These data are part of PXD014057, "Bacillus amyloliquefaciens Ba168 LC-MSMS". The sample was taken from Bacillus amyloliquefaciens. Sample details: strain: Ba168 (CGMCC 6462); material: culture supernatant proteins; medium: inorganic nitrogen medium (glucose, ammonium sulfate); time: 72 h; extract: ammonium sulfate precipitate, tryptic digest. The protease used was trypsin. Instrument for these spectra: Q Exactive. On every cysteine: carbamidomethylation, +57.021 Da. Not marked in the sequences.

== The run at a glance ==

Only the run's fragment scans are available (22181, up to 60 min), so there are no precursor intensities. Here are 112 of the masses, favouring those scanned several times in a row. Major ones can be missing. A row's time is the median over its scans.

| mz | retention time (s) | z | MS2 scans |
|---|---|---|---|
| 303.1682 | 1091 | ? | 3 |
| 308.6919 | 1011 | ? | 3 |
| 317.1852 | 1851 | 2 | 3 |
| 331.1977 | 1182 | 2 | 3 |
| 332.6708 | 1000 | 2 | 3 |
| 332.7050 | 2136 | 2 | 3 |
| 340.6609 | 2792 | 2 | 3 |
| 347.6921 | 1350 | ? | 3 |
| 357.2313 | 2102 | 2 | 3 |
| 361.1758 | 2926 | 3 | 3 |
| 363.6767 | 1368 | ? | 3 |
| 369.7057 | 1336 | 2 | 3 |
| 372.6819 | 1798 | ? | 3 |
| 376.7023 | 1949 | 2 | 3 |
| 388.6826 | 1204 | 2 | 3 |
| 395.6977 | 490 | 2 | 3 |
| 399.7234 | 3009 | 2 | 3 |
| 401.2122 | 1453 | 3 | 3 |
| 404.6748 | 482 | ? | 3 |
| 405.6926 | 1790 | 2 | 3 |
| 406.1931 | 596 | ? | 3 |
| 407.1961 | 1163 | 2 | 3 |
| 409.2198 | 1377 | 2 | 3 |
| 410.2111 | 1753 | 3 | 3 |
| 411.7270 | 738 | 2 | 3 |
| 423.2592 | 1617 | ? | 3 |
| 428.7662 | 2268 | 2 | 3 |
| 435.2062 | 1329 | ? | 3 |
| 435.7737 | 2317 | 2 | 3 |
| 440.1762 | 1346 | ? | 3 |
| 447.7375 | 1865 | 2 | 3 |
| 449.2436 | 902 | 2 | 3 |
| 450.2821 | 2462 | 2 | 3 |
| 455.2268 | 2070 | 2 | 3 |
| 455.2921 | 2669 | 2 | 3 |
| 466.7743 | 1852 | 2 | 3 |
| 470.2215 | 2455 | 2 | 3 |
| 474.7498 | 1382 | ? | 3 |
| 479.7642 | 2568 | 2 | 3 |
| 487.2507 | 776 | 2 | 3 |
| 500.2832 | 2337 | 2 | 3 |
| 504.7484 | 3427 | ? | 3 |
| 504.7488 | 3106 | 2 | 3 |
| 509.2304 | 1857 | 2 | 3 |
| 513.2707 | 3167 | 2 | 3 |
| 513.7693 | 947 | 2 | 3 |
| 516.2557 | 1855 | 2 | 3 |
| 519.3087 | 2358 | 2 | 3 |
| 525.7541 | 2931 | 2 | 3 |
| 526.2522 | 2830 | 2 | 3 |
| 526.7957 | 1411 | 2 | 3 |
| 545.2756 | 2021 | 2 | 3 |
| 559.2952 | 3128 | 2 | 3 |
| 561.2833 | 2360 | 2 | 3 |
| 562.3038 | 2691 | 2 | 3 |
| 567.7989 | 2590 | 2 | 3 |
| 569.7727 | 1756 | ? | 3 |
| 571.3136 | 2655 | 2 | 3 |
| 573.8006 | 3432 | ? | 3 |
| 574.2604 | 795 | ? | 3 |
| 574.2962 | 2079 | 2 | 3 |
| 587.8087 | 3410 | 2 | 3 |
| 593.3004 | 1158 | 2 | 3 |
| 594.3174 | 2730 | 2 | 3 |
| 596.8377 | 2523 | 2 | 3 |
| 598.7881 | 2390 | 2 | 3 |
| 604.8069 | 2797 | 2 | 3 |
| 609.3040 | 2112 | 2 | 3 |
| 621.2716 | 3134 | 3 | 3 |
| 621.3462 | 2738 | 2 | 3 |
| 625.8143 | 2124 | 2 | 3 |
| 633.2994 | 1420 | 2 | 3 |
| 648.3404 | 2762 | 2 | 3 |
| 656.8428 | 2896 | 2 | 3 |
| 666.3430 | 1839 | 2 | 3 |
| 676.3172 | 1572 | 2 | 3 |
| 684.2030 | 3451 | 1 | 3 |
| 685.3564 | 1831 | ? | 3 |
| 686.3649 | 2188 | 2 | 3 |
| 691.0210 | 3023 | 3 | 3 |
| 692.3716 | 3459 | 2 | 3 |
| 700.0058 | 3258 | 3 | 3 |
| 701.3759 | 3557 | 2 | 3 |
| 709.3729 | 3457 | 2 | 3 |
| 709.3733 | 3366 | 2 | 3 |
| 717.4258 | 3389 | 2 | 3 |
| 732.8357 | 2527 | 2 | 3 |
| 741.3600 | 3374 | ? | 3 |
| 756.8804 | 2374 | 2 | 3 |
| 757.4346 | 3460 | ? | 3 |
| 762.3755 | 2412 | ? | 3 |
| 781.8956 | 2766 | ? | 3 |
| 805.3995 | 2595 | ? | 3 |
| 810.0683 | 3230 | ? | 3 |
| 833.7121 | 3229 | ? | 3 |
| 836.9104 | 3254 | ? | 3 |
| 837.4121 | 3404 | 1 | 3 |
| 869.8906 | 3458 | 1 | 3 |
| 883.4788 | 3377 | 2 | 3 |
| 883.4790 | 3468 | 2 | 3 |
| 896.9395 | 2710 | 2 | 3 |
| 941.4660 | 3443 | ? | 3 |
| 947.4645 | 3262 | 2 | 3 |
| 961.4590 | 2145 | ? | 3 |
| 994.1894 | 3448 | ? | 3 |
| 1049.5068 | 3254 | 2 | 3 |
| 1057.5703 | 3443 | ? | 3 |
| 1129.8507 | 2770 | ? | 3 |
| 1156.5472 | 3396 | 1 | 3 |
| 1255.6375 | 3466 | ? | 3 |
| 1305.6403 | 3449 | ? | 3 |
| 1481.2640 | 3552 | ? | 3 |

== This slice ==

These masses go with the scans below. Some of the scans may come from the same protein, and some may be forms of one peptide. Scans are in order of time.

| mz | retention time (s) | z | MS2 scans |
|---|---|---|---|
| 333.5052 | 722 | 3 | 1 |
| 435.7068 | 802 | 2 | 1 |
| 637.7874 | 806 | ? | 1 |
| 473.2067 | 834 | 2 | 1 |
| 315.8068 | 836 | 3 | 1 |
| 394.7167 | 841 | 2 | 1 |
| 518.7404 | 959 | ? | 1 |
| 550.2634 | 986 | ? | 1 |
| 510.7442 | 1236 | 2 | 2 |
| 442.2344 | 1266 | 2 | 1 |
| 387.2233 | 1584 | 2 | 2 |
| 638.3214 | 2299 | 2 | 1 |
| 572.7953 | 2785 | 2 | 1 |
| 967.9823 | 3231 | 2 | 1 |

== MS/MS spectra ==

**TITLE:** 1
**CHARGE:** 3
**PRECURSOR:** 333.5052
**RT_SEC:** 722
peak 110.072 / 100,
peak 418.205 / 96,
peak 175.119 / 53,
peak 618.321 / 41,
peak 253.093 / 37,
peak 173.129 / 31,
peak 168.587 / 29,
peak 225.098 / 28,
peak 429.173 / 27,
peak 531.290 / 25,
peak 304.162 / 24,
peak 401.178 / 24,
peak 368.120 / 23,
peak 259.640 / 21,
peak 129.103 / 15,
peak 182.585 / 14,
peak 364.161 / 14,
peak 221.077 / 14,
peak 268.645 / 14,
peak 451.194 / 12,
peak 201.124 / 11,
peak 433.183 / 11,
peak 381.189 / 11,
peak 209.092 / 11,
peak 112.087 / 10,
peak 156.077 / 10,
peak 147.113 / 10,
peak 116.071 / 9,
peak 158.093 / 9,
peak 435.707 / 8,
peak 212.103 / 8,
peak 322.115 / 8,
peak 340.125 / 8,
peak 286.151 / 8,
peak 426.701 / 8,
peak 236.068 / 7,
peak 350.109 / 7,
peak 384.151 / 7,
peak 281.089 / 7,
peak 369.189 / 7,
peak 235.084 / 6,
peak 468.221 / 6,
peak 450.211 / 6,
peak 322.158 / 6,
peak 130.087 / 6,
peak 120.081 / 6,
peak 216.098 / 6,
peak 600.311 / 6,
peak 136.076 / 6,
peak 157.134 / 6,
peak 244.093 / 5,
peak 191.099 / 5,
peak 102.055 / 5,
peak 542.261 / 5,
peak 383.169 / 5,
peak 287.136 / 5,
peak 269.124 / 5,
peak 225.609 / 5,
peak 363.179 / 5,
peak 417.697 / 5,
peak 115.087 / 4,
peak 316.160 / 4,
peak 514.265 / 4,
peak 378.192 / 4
Marked peaks: 175.12 [y1 +R], 304.16 [y2 +E], 418.21 [y3 +N], 531.29 [y4 +L], 618.32 [y5 +S], 378.19 [y6++ +H], 435.71 [y7++ +D], 381.19 [b3 +KDH], 191.10 [b3++], 468.22 [b4 +S], 158.09 [y1-NH3], 286.15 [y2-H2O], 287.14 [y2-NH3], 401.18 [y3-NH3], 514.27 [y4-NH3], 600.31 [y5-H2O], 369.19 [y6-H2O++], 426.70 [y7-H2O++], 363.18 [b3-H2O], 364.16 [b3-NH3], 182.59 [b3-NH3++], 450.21 [b4-H2O], 451.19 [b4-NH3], 225.61 [b4-H2O++], 173.13 [internal-SL-CO], 201.12 [internal-SL], 216.10 [internal-NE-CO], 225.10 [internal-HS], 244.09 [internal-NE], 253.09 [internal-DH], 322.12 [internal-DHS-H2O], 340.13 [internal-DHS], 102.06 [imm. E], 110.07 [imm. H], 112.09 [imm. R-NH3]
Top hit: KDHSLNER [almost certain]
From: Ribonuclease Y (rny, A0A0D7XZI1)

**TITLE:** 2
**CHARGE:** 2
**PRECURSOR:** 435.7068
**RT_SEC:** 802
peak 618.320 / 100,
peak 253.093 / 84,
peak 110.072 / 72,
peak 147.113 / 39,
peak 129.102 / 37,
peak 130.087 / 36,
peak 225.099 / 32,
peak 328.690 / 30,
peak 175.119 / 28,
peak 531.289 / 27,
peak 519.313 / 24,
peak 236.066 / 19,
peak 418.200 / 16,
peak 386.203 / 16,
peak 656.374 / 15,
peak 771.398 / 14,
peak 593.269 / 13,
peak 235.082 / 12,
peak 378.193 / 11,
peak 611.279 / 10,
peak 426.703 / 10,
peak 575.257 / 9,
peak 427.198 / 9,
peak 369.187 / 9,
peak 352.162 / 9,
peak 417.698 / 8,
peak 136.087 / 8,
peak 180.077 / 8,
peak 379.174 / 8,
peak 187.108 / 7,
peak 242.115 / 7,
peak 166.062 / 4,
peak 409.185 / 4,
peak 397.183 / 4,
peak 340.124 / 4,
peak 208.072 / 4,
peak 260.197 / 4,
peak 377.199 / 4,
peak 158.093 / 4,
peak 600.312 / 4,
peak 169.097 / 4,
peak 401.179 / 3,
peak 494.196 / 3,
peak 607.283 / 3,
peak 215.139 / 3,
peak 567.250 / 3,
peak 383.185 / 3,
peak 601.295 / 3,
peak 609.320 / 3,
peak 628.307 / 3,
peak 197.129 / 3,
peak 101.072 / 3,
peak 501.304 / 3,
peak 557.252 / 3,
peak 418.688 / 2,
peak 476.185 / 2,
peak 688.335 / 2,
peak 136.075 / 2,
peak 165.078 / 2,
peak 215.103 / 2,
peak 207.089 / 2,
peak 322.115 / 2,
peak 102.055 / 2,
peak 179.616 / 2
Relative to scan 1, this peptide measures about 128.09 Da lighter. The peaks in common include that scan's y1, y3, y4, y5 and y6++. Shifted by that mass: that scan's b3 to 253.09 (b2 here), b4 to 340.12 (b3 here).
Marked peaks: 175.12 [y1 +R], 418.20 [y3 +NE], 531.29 [y4 +L], 618.32 [y5 +S], 378.19 [y6++ +H], 253.09 [b2 +DH], 340.12 [b3 +S], 567.25 [b5 +LN], 158.09 [y1-NH3], 401.18 [y3-NH3], 600.31 [y5-H2O], 601.30 [y5-NH3], 369.19 [y6-H2O++], 235.08 [b2-H2O], 322.12 [b3-H2O], 225.10 [a2], 426.70 [precursor-H2O++], 102.06 [imm. E], 110.07 [imm. H]
Top hit: DHSLNER [almost certain]
From: Ribonuclease Y (rny, A0A0D7XZI1)

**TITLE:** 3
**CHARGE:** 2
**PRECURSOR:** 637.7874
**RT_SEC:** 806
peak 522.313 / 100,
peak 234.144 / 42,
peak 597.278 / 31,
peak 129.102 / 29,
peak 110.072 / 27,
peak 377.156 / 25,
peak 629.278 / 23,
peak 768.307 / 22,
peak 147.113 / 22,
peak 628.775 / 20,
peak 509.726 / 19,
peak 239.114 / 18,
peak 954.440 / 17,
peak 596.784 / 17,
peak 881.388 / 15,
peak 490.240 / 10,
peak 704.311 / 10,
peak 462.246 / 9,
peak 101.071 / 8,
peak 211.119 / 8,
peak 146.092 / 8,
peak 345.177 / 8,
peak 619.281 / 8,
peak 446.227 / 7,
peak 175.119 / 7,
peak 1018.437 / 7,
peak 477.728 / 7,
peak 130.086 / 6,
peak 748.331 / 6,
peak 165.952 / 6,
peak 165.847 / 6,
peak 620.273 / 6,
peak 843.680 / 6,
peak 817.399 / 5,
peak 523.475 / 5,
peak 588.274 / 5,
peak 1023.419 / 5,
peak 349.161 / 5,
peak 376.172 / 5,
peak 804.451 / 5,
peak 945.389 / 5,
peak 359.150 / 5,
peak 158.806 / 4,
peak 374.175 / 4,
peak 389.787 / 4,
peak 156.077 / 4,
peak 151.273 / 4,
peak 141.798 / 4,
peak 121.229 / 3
Marked peaks: 147.11 [y1 +K], 234.14 [y2 +S], 768.31 [y6], 881.39 [y7 +I], 1018.44 [y8 +H], 509.73 [y8++], 129.10 [y1-H2O], 130.09 [y1-NH3], 345.18 [y3-H2O], 704.31 [y6-CH4SO], 477.73 [y8-CH4SO++], 239.11 [b2-H2O], 376.17 [b3-H2O], 377.16 [b3-NH3], 490.24 [b4-NH3], 619.28 [b5-NH3], 748.33 [b6-NH3], 374.18 [b6-H2O++], 1023.42 [b8-H2O], 101.07 [a1], 628.78 [precursor-H2O++], 629.28 [precursor-NH3++], 110.07 [imm. H]
Top hit: QQHIEEM(ox)ESK [almost certain]
From: Ribonuclease Y (rny, A0A0D7XZI1)

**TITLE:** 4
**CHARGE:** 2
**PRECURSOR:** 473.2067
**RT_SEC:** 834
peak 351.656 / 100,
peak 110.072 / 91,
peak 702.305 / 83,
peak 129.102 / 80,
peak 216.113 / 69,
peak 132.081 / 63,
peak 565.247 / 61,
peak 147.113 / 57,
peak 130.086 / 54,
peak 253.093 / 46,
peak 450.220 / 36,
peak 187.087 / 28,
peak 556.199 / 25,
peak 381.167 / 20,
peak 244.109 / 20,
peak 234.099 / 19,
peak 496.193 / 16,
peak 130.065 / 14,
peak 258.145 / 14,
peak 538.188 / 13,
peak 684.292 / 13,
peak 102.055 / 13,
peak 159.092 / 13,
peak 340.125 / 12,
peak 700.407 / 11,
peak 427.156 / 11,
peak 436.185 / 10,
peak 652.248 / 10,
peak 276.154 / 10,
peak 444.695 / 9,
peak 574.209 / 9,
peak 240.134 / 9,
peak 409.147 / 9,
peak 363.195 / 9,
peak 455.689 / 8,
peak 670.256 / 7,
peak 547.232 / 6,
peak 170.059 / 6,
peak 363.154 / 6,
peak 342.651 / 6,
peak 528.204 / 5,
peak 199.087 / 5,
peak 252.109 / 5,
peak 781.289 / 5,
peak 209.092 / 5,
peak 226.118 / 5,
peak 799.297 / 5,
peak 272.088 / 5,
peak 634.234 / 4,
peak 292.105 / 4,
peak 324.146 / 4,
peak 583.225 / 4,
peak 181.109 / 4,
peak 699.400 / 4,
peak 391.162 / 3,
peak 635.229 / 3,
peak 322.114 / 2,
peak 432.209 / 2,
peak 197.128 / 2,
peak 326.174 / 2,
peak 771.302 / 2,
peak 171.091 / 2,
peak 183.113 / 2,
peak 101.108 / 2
Marked peaks: 147.11 [y1 +K], 276.15 [y2 +E], 450.22 [y4 +SS], 565.25 [y5 +D], 702.31 [y6 +H], 351.66 [y6++], 444.70 [y7++ +W], 244.11 [b2 +GW], 381.17 [b3 +H], 496.19 [b4 +D], 583.23 [b5 +S], 670.26 [b6 +S], 799.30 [b7 +E], 129.10 [y1-H2O], 130.09 [y1-NH3], 258.15 [y2-H2O], 432.21 [y4-H2O], 547.23 [y5-H2O], 684.29 [y6-H2O], 342.65 [y6-H2O++], 436.19 [y7-NH3++], 363.15 [b3-H2O], 652.25 [b6-H2O], 781.29 [b7-H2O], 216.11 [a2], 771.30 [a7], 253.09 [internal-HD], 322.11 [internal-HDS-H2O], 324.15 [internal-WH], 340.13 [internal-HDS], 427.16 [internal-HDSS], 101.11 [imm. K], 102.06 [imm. E], 110.07 [imm. H], 159.09 [imm. W]
Top hit: GWHDSSEK [almost certain]
From: Alkyl hydroperoxide reductase C (ahpC, A0A9Q3QJN4)

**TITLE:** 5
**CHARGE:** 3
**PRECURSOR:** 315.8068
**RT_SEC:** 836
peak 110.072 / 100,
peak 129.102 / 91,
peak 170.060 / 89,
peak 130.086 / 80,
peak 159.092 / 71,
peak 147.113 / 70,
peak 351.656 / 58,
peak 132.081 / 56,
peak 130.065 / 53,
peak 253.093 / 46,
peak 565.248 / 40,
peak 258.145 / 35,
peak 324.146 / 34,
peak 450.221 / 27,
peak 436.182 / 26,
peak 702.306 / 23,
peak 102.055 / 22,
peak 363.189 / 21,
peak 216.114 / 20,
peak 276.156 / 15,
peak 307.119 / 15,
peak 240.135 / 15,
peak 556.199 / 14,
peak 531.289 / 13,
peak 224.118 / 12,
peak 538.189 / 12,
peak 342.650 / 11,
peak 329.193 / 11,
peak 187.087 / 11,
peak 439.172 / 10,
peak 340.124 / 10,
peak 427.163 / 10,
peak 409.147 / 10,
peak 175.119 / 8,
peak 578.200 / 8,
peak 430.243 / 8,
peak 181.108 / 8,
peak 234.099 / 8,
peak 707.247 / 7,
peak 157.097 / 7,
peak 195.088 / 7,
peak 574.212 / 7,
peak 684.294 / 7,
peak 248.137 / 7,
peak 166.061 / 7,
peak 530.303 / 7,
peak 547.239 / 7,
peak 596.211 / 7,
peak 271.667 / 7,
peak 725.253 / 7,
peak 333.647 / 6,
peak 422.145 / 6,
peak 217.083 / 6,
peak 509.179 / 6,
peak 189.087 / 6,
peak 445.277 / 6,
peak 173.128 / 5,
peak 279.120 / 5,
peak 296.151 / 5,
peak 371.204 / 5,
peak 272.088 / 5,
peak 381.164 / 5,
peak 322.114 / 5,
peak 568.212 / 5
Same neutral mass as scan 4, in a different charge state and at about the same time. The peaks in common include scan 4's b3, y1, y2, y4, y5, y6 and y6++.
Marked peaks: 147.11 [y1 +K], 276.16 [y2 +E], 363.19 [y3 +S], 450.22 [y4 +S], 565.25 [y5 +D], 189.09 [y5+++], 702.31 [y6 +H], 351.66 [y6++], 381.16 [b3 +GWH], 129.10 [y1-H2O], 130.09 [y1-NH3], 258.15 [y2-H2O], 547.24 [y5-H2O], 684.29 [y6-H2O], 342.65 [y6-H2O++], 436.18 [y7-NH3++], 216.11 [a2], 217.08 [internal-SE], 253.09 [internal-HD], 296.15 [internal-WH-CO], 322.11 [internal-HDS-H2O], 324.15 [internal-WH], 340.12 [internal-HDS], 439.17 [internal-WHD], 102.06 [imm. E], 110.07 [imm. H], 159.09 [imm. W]
Top hit: GWHDSSEK [almost certain]
From: Alkyl hydroperoxide reductase C (ahpC, A0A9Q3QJN4)

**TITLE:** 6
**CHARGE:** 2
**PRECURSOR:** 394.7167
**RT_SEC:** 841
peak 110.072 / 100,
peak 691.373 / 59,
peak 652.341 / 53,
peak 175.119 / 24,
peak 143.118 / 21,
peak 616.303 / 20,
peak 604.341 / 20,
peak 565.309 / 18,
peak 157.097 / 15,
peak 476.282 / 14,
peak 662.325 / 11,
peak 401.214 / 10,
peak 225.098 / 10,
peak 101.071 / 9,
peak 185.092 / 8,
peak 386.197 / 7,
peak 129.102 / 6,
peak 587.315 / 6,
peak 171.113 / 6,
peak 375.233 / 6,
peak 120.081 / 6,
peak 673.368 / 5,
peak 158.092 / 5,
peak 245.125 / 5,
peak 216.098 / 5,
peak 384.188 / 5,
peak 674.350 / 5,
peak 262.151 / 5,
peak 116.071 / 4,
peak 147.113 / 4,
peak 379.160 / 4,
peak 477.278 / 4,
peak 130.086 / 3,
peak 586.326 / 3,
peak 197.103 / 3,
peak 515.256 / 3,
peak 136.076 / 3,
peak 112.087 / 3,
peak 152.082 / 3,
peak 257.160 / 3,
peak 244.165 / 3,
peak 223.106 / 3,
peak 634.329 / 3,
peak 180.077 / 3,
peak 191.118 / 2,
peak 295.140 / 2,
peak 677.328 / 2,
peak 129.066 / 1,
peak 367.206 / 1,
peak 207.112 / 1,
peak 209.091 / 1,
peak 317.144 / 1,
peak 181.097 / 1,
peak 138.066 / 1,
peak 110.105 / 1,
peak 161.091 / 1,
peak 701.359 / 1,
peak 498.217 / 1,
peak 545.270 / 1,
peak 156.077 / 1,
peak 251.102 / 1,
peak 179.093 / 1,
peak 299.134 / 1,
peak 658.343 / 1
Marked peaks: 175.12 [y1 +R], 262.15 [y2 +S], 375.23 [y3 +I], 476.28 [y4 +T], 604.34 [y5 +Q], 691.37 [y6 +S], 185.09 [b2 +PS], 158.09 [y1-NH3], 245.13 [y2-NH3], 586.33 [y5-H2O], 587.32 [y5-NH3], 673.37 [y6-H2O], 674.35 [y6-NH3], 295.14 [b3-H2O], 157.10 [a2], 299.13 [internal-SQT-H2O], 317.14 [internal-SQT], 101.07 [imm. Q], 112.09 [imm. R-NH3]
Top hit: PSQTISR [almost certain]
From: Alkyl hydroperoxide reductase C (ahpC, A0A9Q3QJN4)

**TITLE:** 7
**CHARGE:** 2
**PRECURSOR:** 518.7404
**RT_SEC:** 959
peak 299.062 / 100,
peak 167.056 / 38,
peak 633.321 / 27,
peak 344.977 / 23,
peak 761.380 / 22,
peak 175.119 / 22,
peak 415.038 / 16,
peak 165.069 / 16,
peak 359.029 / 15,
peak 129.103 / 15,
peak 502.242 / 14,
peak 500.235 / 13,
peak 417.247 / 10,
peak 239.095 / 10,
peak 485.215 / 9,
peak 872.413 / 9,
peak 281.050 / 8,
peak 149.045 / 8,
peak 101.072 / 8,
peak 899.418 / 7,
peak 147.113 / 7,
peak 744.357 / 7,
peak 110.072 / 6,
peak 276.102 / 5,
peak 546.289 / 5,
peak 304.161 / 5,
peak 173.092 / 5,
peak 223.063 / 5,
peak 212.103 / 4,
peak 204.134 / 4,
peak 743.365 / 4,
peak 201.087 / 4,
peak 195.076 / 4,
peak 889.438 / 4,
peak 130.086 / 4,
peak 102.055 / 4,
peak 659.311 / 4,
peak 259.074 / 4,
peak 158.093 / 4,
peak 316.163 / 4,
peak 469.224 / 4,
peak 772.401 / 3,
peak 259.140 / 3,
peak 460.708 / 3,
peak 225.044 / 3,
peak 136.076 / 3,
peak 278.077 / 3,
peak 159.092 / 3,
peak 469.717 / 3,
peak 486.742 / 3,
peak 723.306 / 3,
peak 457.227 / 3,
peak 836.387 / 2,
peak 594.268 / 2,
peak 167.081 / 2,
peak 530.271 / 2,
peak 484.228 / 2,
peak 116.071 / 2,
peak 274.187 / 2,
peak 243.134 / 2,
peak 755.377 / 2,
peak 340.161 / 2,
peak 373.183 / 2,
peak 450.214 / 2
Marked peaks: 175.12 [y1 +R], 304.16 [y2 +E], 417.25 [y3 +L], 546.29 [y4 +E], 633.32 [y5 +S], 761.38 [y6 +Q], 889.44 [y7 +Q], 276.10 [b2 +M(ox)Q], 158.09 [y1-NH3], 743.37 [y6-H2O], 744.36 [y6-NH3], 872.41 [y7-NH3], 212.10 [b2-CH4SO], 259.07 [b2-NH3], 340.16 [b3-CH4SO], 486.74 [precursor-CH4SO++], 101.07 [imm. Q], 102.06 [imm. E]
Top hit: M(ox)QQSELER [almost certain]
From: Ribonuclease Y (rny, A0A0D7XZI1)

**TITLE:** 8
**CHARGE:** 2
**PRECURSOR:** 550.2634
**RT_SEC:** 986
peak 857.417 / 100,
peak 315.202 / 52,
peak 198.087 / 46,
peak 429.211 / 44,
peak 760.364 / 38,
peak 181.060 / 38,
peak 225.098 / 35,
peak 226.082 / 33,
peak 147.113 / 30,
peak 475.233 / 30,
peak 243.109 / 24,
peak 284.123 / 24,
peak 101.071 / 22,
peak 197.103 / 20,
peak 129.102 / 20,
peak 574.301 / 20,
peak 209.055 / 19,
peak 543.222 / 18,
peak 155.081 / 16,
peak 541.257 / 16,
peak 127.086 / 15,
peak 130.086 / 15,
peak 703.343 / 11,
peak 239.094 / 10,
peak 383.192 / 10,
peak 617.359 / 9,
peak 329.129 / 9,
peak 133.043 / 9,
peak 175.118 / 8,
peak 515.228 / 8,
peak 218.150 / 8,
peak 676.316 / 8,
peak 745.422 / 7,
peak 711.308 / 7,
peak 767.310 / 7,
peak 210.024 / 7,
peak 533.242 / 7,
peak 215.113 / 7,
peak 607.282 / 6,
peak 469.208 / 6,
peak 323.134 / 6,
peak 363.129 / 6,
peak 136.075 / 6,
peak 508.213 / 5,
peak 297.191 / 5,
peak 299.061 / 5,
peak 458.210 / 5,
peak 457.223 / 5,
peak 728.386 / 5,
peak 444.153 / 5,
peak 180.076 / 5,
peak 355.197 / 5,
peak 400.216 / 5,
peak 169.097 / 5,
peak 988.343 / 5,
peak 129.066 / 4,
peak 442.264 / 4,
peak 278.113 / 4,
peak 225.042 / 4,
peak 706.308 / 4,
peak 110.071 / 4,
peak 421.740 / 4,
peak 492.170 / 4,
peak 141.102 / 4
Marked peaks: 147.11 [y1 +K], 218.15 [y2 +A], 315.20 [y3 +P], 475.23 [y4 +C], 574.30 [y5 +V], 703.34 [y6 +E], 760.36 [y7 +G], 857.42 [y8 +P], 429.21 [y8++], 243.11 [b2 +QN], 129.10 [y1-H2O], 130.09 [y1-NH3], 297.19 [y3-H2O], 457.22 [y4-H2O], 458.21 [y4-NH3], 225.10 [b2-H2O], 226.08 [b2-NH3], 323.13 [b3-NH3], 508.21 [b5-H2O], 607.28 [b6-H2O], 767.31 [b7-H2O], 101.07 [a1], 215.11 [a2], 541.26 [precursor-H2O++], 127.09 [internal-PG-CO], 141.10 [internal-PA-CO], 155.08 [internal-PG], 169.10 [internal-PA], 284.12 [internal-PGE], 329.13 [internal-CPA], 383.19 [internal-PGEV], 543.22 [internal-PGEVC], 133.04 [imm. C(cam)]
Top hit: QNPGEVCPAK [almost certain]
From: Alkyl hydroperoxide reductase C (ahpC, A0A9Q3QJN4)

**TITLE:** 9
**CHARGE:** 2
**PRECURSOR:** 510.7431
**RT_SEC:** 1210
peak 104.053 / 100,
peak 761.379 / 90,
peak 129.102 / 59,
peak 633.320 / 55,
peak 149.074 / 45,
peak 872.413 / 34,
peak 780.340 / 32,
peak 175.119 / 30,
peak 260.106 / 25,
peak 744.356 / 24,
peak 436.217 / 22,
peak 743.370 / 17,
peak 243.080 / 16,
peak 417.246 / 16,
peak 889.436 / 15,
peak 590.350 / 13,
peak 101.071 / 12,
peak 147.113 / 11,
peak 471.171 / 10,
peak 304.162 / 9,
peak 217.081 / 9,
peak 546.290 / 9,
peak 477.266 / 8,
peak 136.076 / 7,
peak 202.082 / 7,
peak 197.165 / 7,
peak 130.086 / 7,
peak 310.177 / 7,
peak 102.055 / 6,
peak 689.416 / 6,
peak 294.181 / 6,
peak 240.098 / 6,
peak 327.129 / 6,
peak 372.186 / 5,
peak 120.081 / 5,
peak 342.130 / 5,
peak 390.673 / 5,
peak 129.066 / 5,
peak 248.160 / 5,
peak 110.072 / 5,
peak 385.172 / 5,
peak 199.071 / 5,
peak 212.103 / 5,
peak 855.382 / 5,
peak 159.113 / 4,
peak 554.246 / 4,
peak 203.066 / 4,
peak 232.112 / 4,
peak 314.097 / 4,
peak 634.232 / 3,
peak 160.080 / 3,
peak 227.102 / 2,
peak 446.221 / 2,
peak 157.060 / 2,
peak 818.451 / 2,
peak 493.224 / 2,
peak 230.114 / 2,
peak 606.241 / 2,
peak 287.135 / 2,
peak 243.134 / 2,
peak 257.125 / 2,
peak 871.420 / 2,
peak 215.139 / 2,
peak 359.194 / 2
Against scan 7, this peptide measures about 15.99 Da lighter. Recurring here: scan 7's y1, y2, y3, y4, y5, y6 and y7. Shifted by that mass: scan 7's b2 to 260.11.
Marked peaks: 175.12 [y1 +R], 304.16 [y2 +E], 417.25 [y3 +L], 546.29 [y4 +E], 633.32 [y5 +S], 761.38 [y6 +Q], 889.44 [y7 +Q], 260.11 [b2 +MQ], 287.14 [y2-NH3], 743.37 [y6-H2O], 744.36 [y6-NH3], 372.19 [y6-H2O++], 871.42 [y7-H2O], 872.41 [y7-NH3], 436.22 [y7-H2O++], 243.08 [b2-NH3], 232.11 [a2], 199.07 [internal-SE-H2O], 215.14 [internal-EL-CO], 217.08 [internal-SE], 243.13 [internal-EL], 257.13 [internal-QQ], 101.07 [imm. Q], 102.06 [imm. E], 104.05 [imm. M]
Top hit: MQQSELER [almost certain]
From: Ribonuclease Y (rny, A0A0D7XZI1)

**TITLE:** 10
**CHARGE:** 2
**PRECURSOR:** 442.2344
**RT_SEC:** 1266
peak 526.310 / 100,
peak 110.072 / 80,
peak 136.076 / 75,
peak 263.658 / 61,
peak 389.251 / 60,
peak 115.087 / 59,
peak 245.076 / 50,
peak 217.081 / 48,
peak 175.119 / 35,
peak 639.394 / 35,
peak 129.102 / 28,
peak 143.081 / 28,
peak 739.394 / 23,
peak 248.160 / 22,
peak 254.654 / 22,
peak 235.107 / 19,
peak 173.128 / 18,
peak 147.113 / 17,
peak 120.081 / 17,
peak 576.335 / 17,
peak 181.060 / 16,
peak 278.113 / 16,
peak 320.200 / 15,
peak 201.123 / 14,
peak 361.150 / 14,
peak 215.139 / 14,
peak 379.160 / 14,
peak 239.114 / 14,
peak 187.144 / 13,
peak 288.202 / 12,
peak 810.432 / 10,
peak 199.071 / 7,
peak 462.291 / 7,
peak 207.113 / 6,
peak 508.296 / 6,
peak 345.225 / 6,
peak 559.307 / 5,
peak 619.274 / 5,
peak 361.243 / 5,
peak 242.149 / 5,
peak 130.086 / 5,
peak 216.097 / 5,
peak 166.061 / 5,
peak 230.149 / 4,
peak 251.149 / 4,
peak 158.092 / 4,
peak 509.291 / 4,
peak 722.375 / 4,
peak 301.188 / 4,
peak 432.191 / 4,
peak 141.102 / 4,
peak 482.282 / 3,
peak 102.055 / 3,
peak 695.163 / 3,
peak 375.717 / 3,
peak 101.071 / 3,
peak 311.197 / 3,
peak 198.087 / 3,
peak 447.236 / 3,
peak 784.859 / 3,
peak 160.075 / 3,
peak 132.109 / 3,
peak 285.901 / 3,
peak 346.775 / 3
Marked peaks: 175.12 [y1 +R], 288.20 [y2 +L], 389.25 [y3 +T], 526.31 [y4 +H], 263.66 [y4++], 639.39 [y5 +I], 320.20 [y5++], 245.08 [b2 +DE], 158.09 [y1-NH3], 508.30 [y4-H2O], 254.65 [y4-H2O++], 311.20 [y5-H2O++], 375.72 [y6-H2O++], 217.08 [a2], 187.14 [internal-TL-CO], 215.14 [internal-TL], 239.11 [internal-HT], 251.15 [internal-IH], 102.06 [imm. E], 110.07 [imm. H]
Top hit: DEIHTLR [almost certain]
From: Ribonuclease Y (rny, A0A0D7XZI1)

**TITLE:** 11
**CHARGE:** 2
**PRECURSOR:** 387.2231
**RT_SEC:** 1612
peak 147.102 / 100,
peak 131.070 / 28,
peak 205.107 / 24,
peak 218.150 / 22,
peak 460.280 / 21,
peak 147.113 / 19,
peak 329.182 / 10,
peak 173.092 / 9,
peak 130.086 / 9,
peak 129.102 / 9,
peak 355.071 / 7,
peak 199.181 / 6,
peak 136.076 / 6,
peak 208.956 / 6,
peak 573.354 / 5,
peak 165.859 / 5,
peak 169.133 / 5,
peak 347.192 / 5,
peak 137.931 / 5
Marked peaks: 147.11 [y1 +K], 218.15 [y2 +A], 347.19 [y3 +E], 460.28 [y4 +L], 573.35 [y5 +L], 129.10 [y1-H2O], 130.09 [y1-NH3], 329.18 [y3-H2O], 173.09 [a2]
Top hit: EALLEAK [highly likely]
From: Ribonuclease Y (rny, A0A0D7XZI1)

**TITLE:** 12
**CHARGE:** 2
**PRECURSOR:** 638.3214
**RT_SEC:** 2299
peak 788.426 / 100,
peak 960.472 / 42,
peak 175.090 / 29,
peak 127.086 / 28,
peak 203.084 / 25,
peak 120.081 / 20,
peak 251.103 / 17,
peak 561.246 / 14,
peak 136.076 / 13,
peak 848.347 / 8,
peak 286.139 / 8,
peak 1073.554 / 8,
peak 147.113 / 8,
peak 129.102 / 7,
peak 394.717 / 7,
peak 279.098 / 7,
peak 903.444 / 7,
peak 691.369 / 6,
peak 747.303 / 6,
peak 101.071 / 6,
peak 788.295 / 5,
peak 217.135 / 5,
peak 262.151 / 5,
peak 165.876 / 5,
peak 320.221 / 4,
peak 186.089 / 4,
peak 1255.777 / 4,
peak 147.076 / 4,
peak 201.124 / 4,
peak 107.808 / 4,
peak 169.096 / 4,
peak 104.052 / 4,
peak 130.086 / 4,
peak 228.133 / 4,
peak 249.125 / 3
Marked peaks: 262.15 [y2 +SR], 691.37 [y6], 788.43 [y7 +P], 394.72 [y7++], 903.44 [y8 +D], 960.47 [y9 +G], 1073.55 [y10 +I], 203.08 [b2 +AM], 175.09 [a2], 201.12 [internal-IS], 286.14 [internal-IGD], 101.07 [imm. Q], 104.05 [imm. M]
Top hit: AMIGDPSQTISR [almost certain]
From: Alkyl hydroperoxide reductase C (ahpC, A0A9Q3QJN4)

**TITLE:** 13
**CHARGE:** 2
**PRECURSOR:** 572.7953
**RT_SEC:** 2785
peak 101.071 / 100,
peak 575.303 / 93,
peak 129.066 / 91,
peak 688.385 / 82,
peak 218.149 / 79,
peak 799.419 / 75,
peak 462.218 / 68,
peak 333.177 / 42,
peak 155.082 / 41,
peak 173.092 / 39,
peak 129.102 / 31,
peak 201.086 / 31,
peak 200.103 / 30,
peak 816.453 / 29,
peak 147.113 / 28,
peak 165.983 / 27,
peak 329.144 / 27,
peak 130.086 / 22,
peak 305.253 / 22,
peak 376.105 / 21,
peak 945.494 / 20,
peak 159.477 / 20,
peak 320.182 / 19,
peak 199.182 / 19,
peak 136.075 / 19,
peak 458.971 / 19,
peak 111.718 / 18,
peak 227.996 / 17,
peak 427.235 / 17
Marked peaks: 147.11 [y1 +K], 218.15 [y2 +A], 333.18 [y3 +D], 462.22 [y4 +E], 575.30 [y5 +L], 688.39 [y6 +I], 816.45 [y7 +Q], 945.49 [y8 +E], 129.07 [b2 +GA], 200.10 [b3 +A], 329.14 [b4 +E], 129.10 [y1-H2O], 130.09 [y1-NH3], 799.42 [y7-NH3], 101.07 [a2], 173.09 [internal-AE-CO], 201.09 [internal-AE]
Top hit: GAAEQILEDAK [almost certain]
From: Ribonuclease Y (rny, A0A0D7XZI1)

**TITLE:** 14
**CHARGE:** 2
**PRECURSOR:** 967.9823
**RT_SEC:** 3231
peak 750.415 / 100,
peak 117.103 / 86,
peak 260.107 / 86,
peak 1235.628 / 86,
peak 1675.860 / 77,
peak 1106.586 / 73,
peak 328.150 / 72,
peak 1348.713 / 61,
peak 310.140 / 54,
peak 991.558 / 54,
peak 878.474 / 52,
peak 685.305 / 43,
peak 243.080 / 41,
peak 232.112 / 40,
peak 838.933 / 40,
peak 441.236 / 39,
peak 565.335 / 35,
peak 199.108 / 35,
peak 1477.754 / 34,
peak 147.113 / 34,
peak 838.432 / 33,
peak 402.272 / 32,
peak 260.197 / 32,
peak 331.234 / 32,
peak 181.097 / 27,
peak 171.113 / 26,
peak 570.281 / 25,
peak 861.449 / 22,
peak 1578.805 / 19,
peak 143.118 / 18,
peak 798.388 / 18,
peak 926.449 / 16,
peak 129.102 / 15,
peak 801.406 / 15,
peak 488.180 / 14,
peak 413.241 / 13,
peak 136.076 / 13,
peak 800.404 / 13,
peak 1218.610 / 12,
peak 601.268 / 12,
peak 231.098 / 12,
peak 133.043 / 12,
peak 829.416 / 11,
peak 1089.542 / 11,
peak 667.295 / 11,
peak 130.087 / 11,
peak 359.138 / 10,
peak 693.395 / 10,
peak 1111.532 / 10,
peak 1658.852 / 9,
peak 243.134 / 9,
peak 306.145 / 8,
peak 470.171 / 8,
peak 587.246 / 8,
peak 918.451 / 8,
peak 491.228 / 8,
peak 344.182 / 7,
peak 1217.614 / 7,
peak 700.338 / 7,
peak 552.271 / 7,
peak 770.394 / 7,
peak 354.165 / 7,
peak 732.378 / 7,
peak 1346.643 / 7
Marked peaks: 147.11 [y1 +K], 260.20 [y2 +L], 331.23 [y3 +A], 402.27 [y4 +A], 565.34 [y5 +Y], 693.40 [y6 +Q], 750.42 [y7 +G], 878.47 [y8 +Q], 991.56 [y9 +L], 1106.59 [y10 +D], 1235.63 [y11 +E], 1348.71 [y12 +L], 1477.75 [y13 +E], 1578.81 [y14 +T], 1675.86 [y15 +P], 838.43 [y15++], 918.45 [y16++ +C], 260.11 [b2 +VC], 587.25 [b5 +PTE], 700.34 [b6 +L], 129.10 [y1-H2O], 130.09 [y1-NH3], 861.45 [y8-NH3], 1217.61 [y11-H2O], 1218.61 [y11-NH3], 232.11 [a2], 171.11 [internal-PT-CO], 181.10 [internal-PT-H2O], 199.11 [internal-PT], 231.10 [internal-TE], 243.13 [internal-EL], 306.15 [internal-YAA], 310.14 [internal-PTE-H2O], 328.15 [internal-PTE], 344.18 [internal-TEL], 359.14 [internal-CPT], 441.24 [internal-PTEL], 488.18 [internal-CPTE], 570.28 [internal-PTELE], 685.31 [internal-PTELED], 133.04 [imm. C(cam)], 136.08 [imm. Y], 838.93 [y15++ 13C]
Top hit: VCPTELEDLQGQYAALK [almost certain]
From: Alkyl hydroperoxide reductase C (ahpC, A0A9Q3QJN4)

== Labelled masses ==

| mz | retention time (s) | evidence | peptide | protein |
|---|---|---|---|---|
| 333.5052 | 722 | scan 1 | KDHSLNER | rny |
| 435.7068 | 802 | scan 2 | DHSLNER | rny |
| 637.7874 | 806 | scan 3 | QQHIEEM(ox)ESK | rny |
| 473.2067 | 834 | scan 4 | GWHDSSEK | ahpC |
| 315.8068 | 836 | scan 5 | GWHDSSEK | ahpC |
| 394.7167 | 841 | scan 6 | PSQTISR | ahpC |
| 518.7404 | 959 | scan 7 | M(ox)QQSELER | rny |
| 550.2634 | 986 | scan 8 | QNPGEVCPAK | ahpC |
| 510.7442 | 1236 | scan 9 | MQQSELER | rny |
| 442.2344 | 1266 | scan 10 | DEIHTLR | rny |
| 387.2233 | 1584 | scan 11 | EALLEAK | rny |
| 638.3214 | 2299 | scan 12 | AMIGDPSQTISR | ahpC |
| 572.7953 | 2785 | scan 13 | GAAEQILEDAK | rny |
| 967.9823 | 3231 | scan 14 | VCPTELEDLQGQYAALK | ahpC |

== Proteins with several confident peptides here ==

- Scans 1, 2, 3, 7, 9, 10, 11 and 13: 7 peptides of Ribonuclease Y (rny, A0A0D7XZI1). These scans cover residues 37-47, 56-69, 114-131 and 138-145 of its 519 residues.
- Scans 4, 5, 6, 8, 12 and 14: 5 peptides of Alkyl hydroperoxide reductase C (ahpC, A0A9Q3QJN4). These scans cover residues 46-62, 81-88, 95-106 and 160-169 of its 187 residues.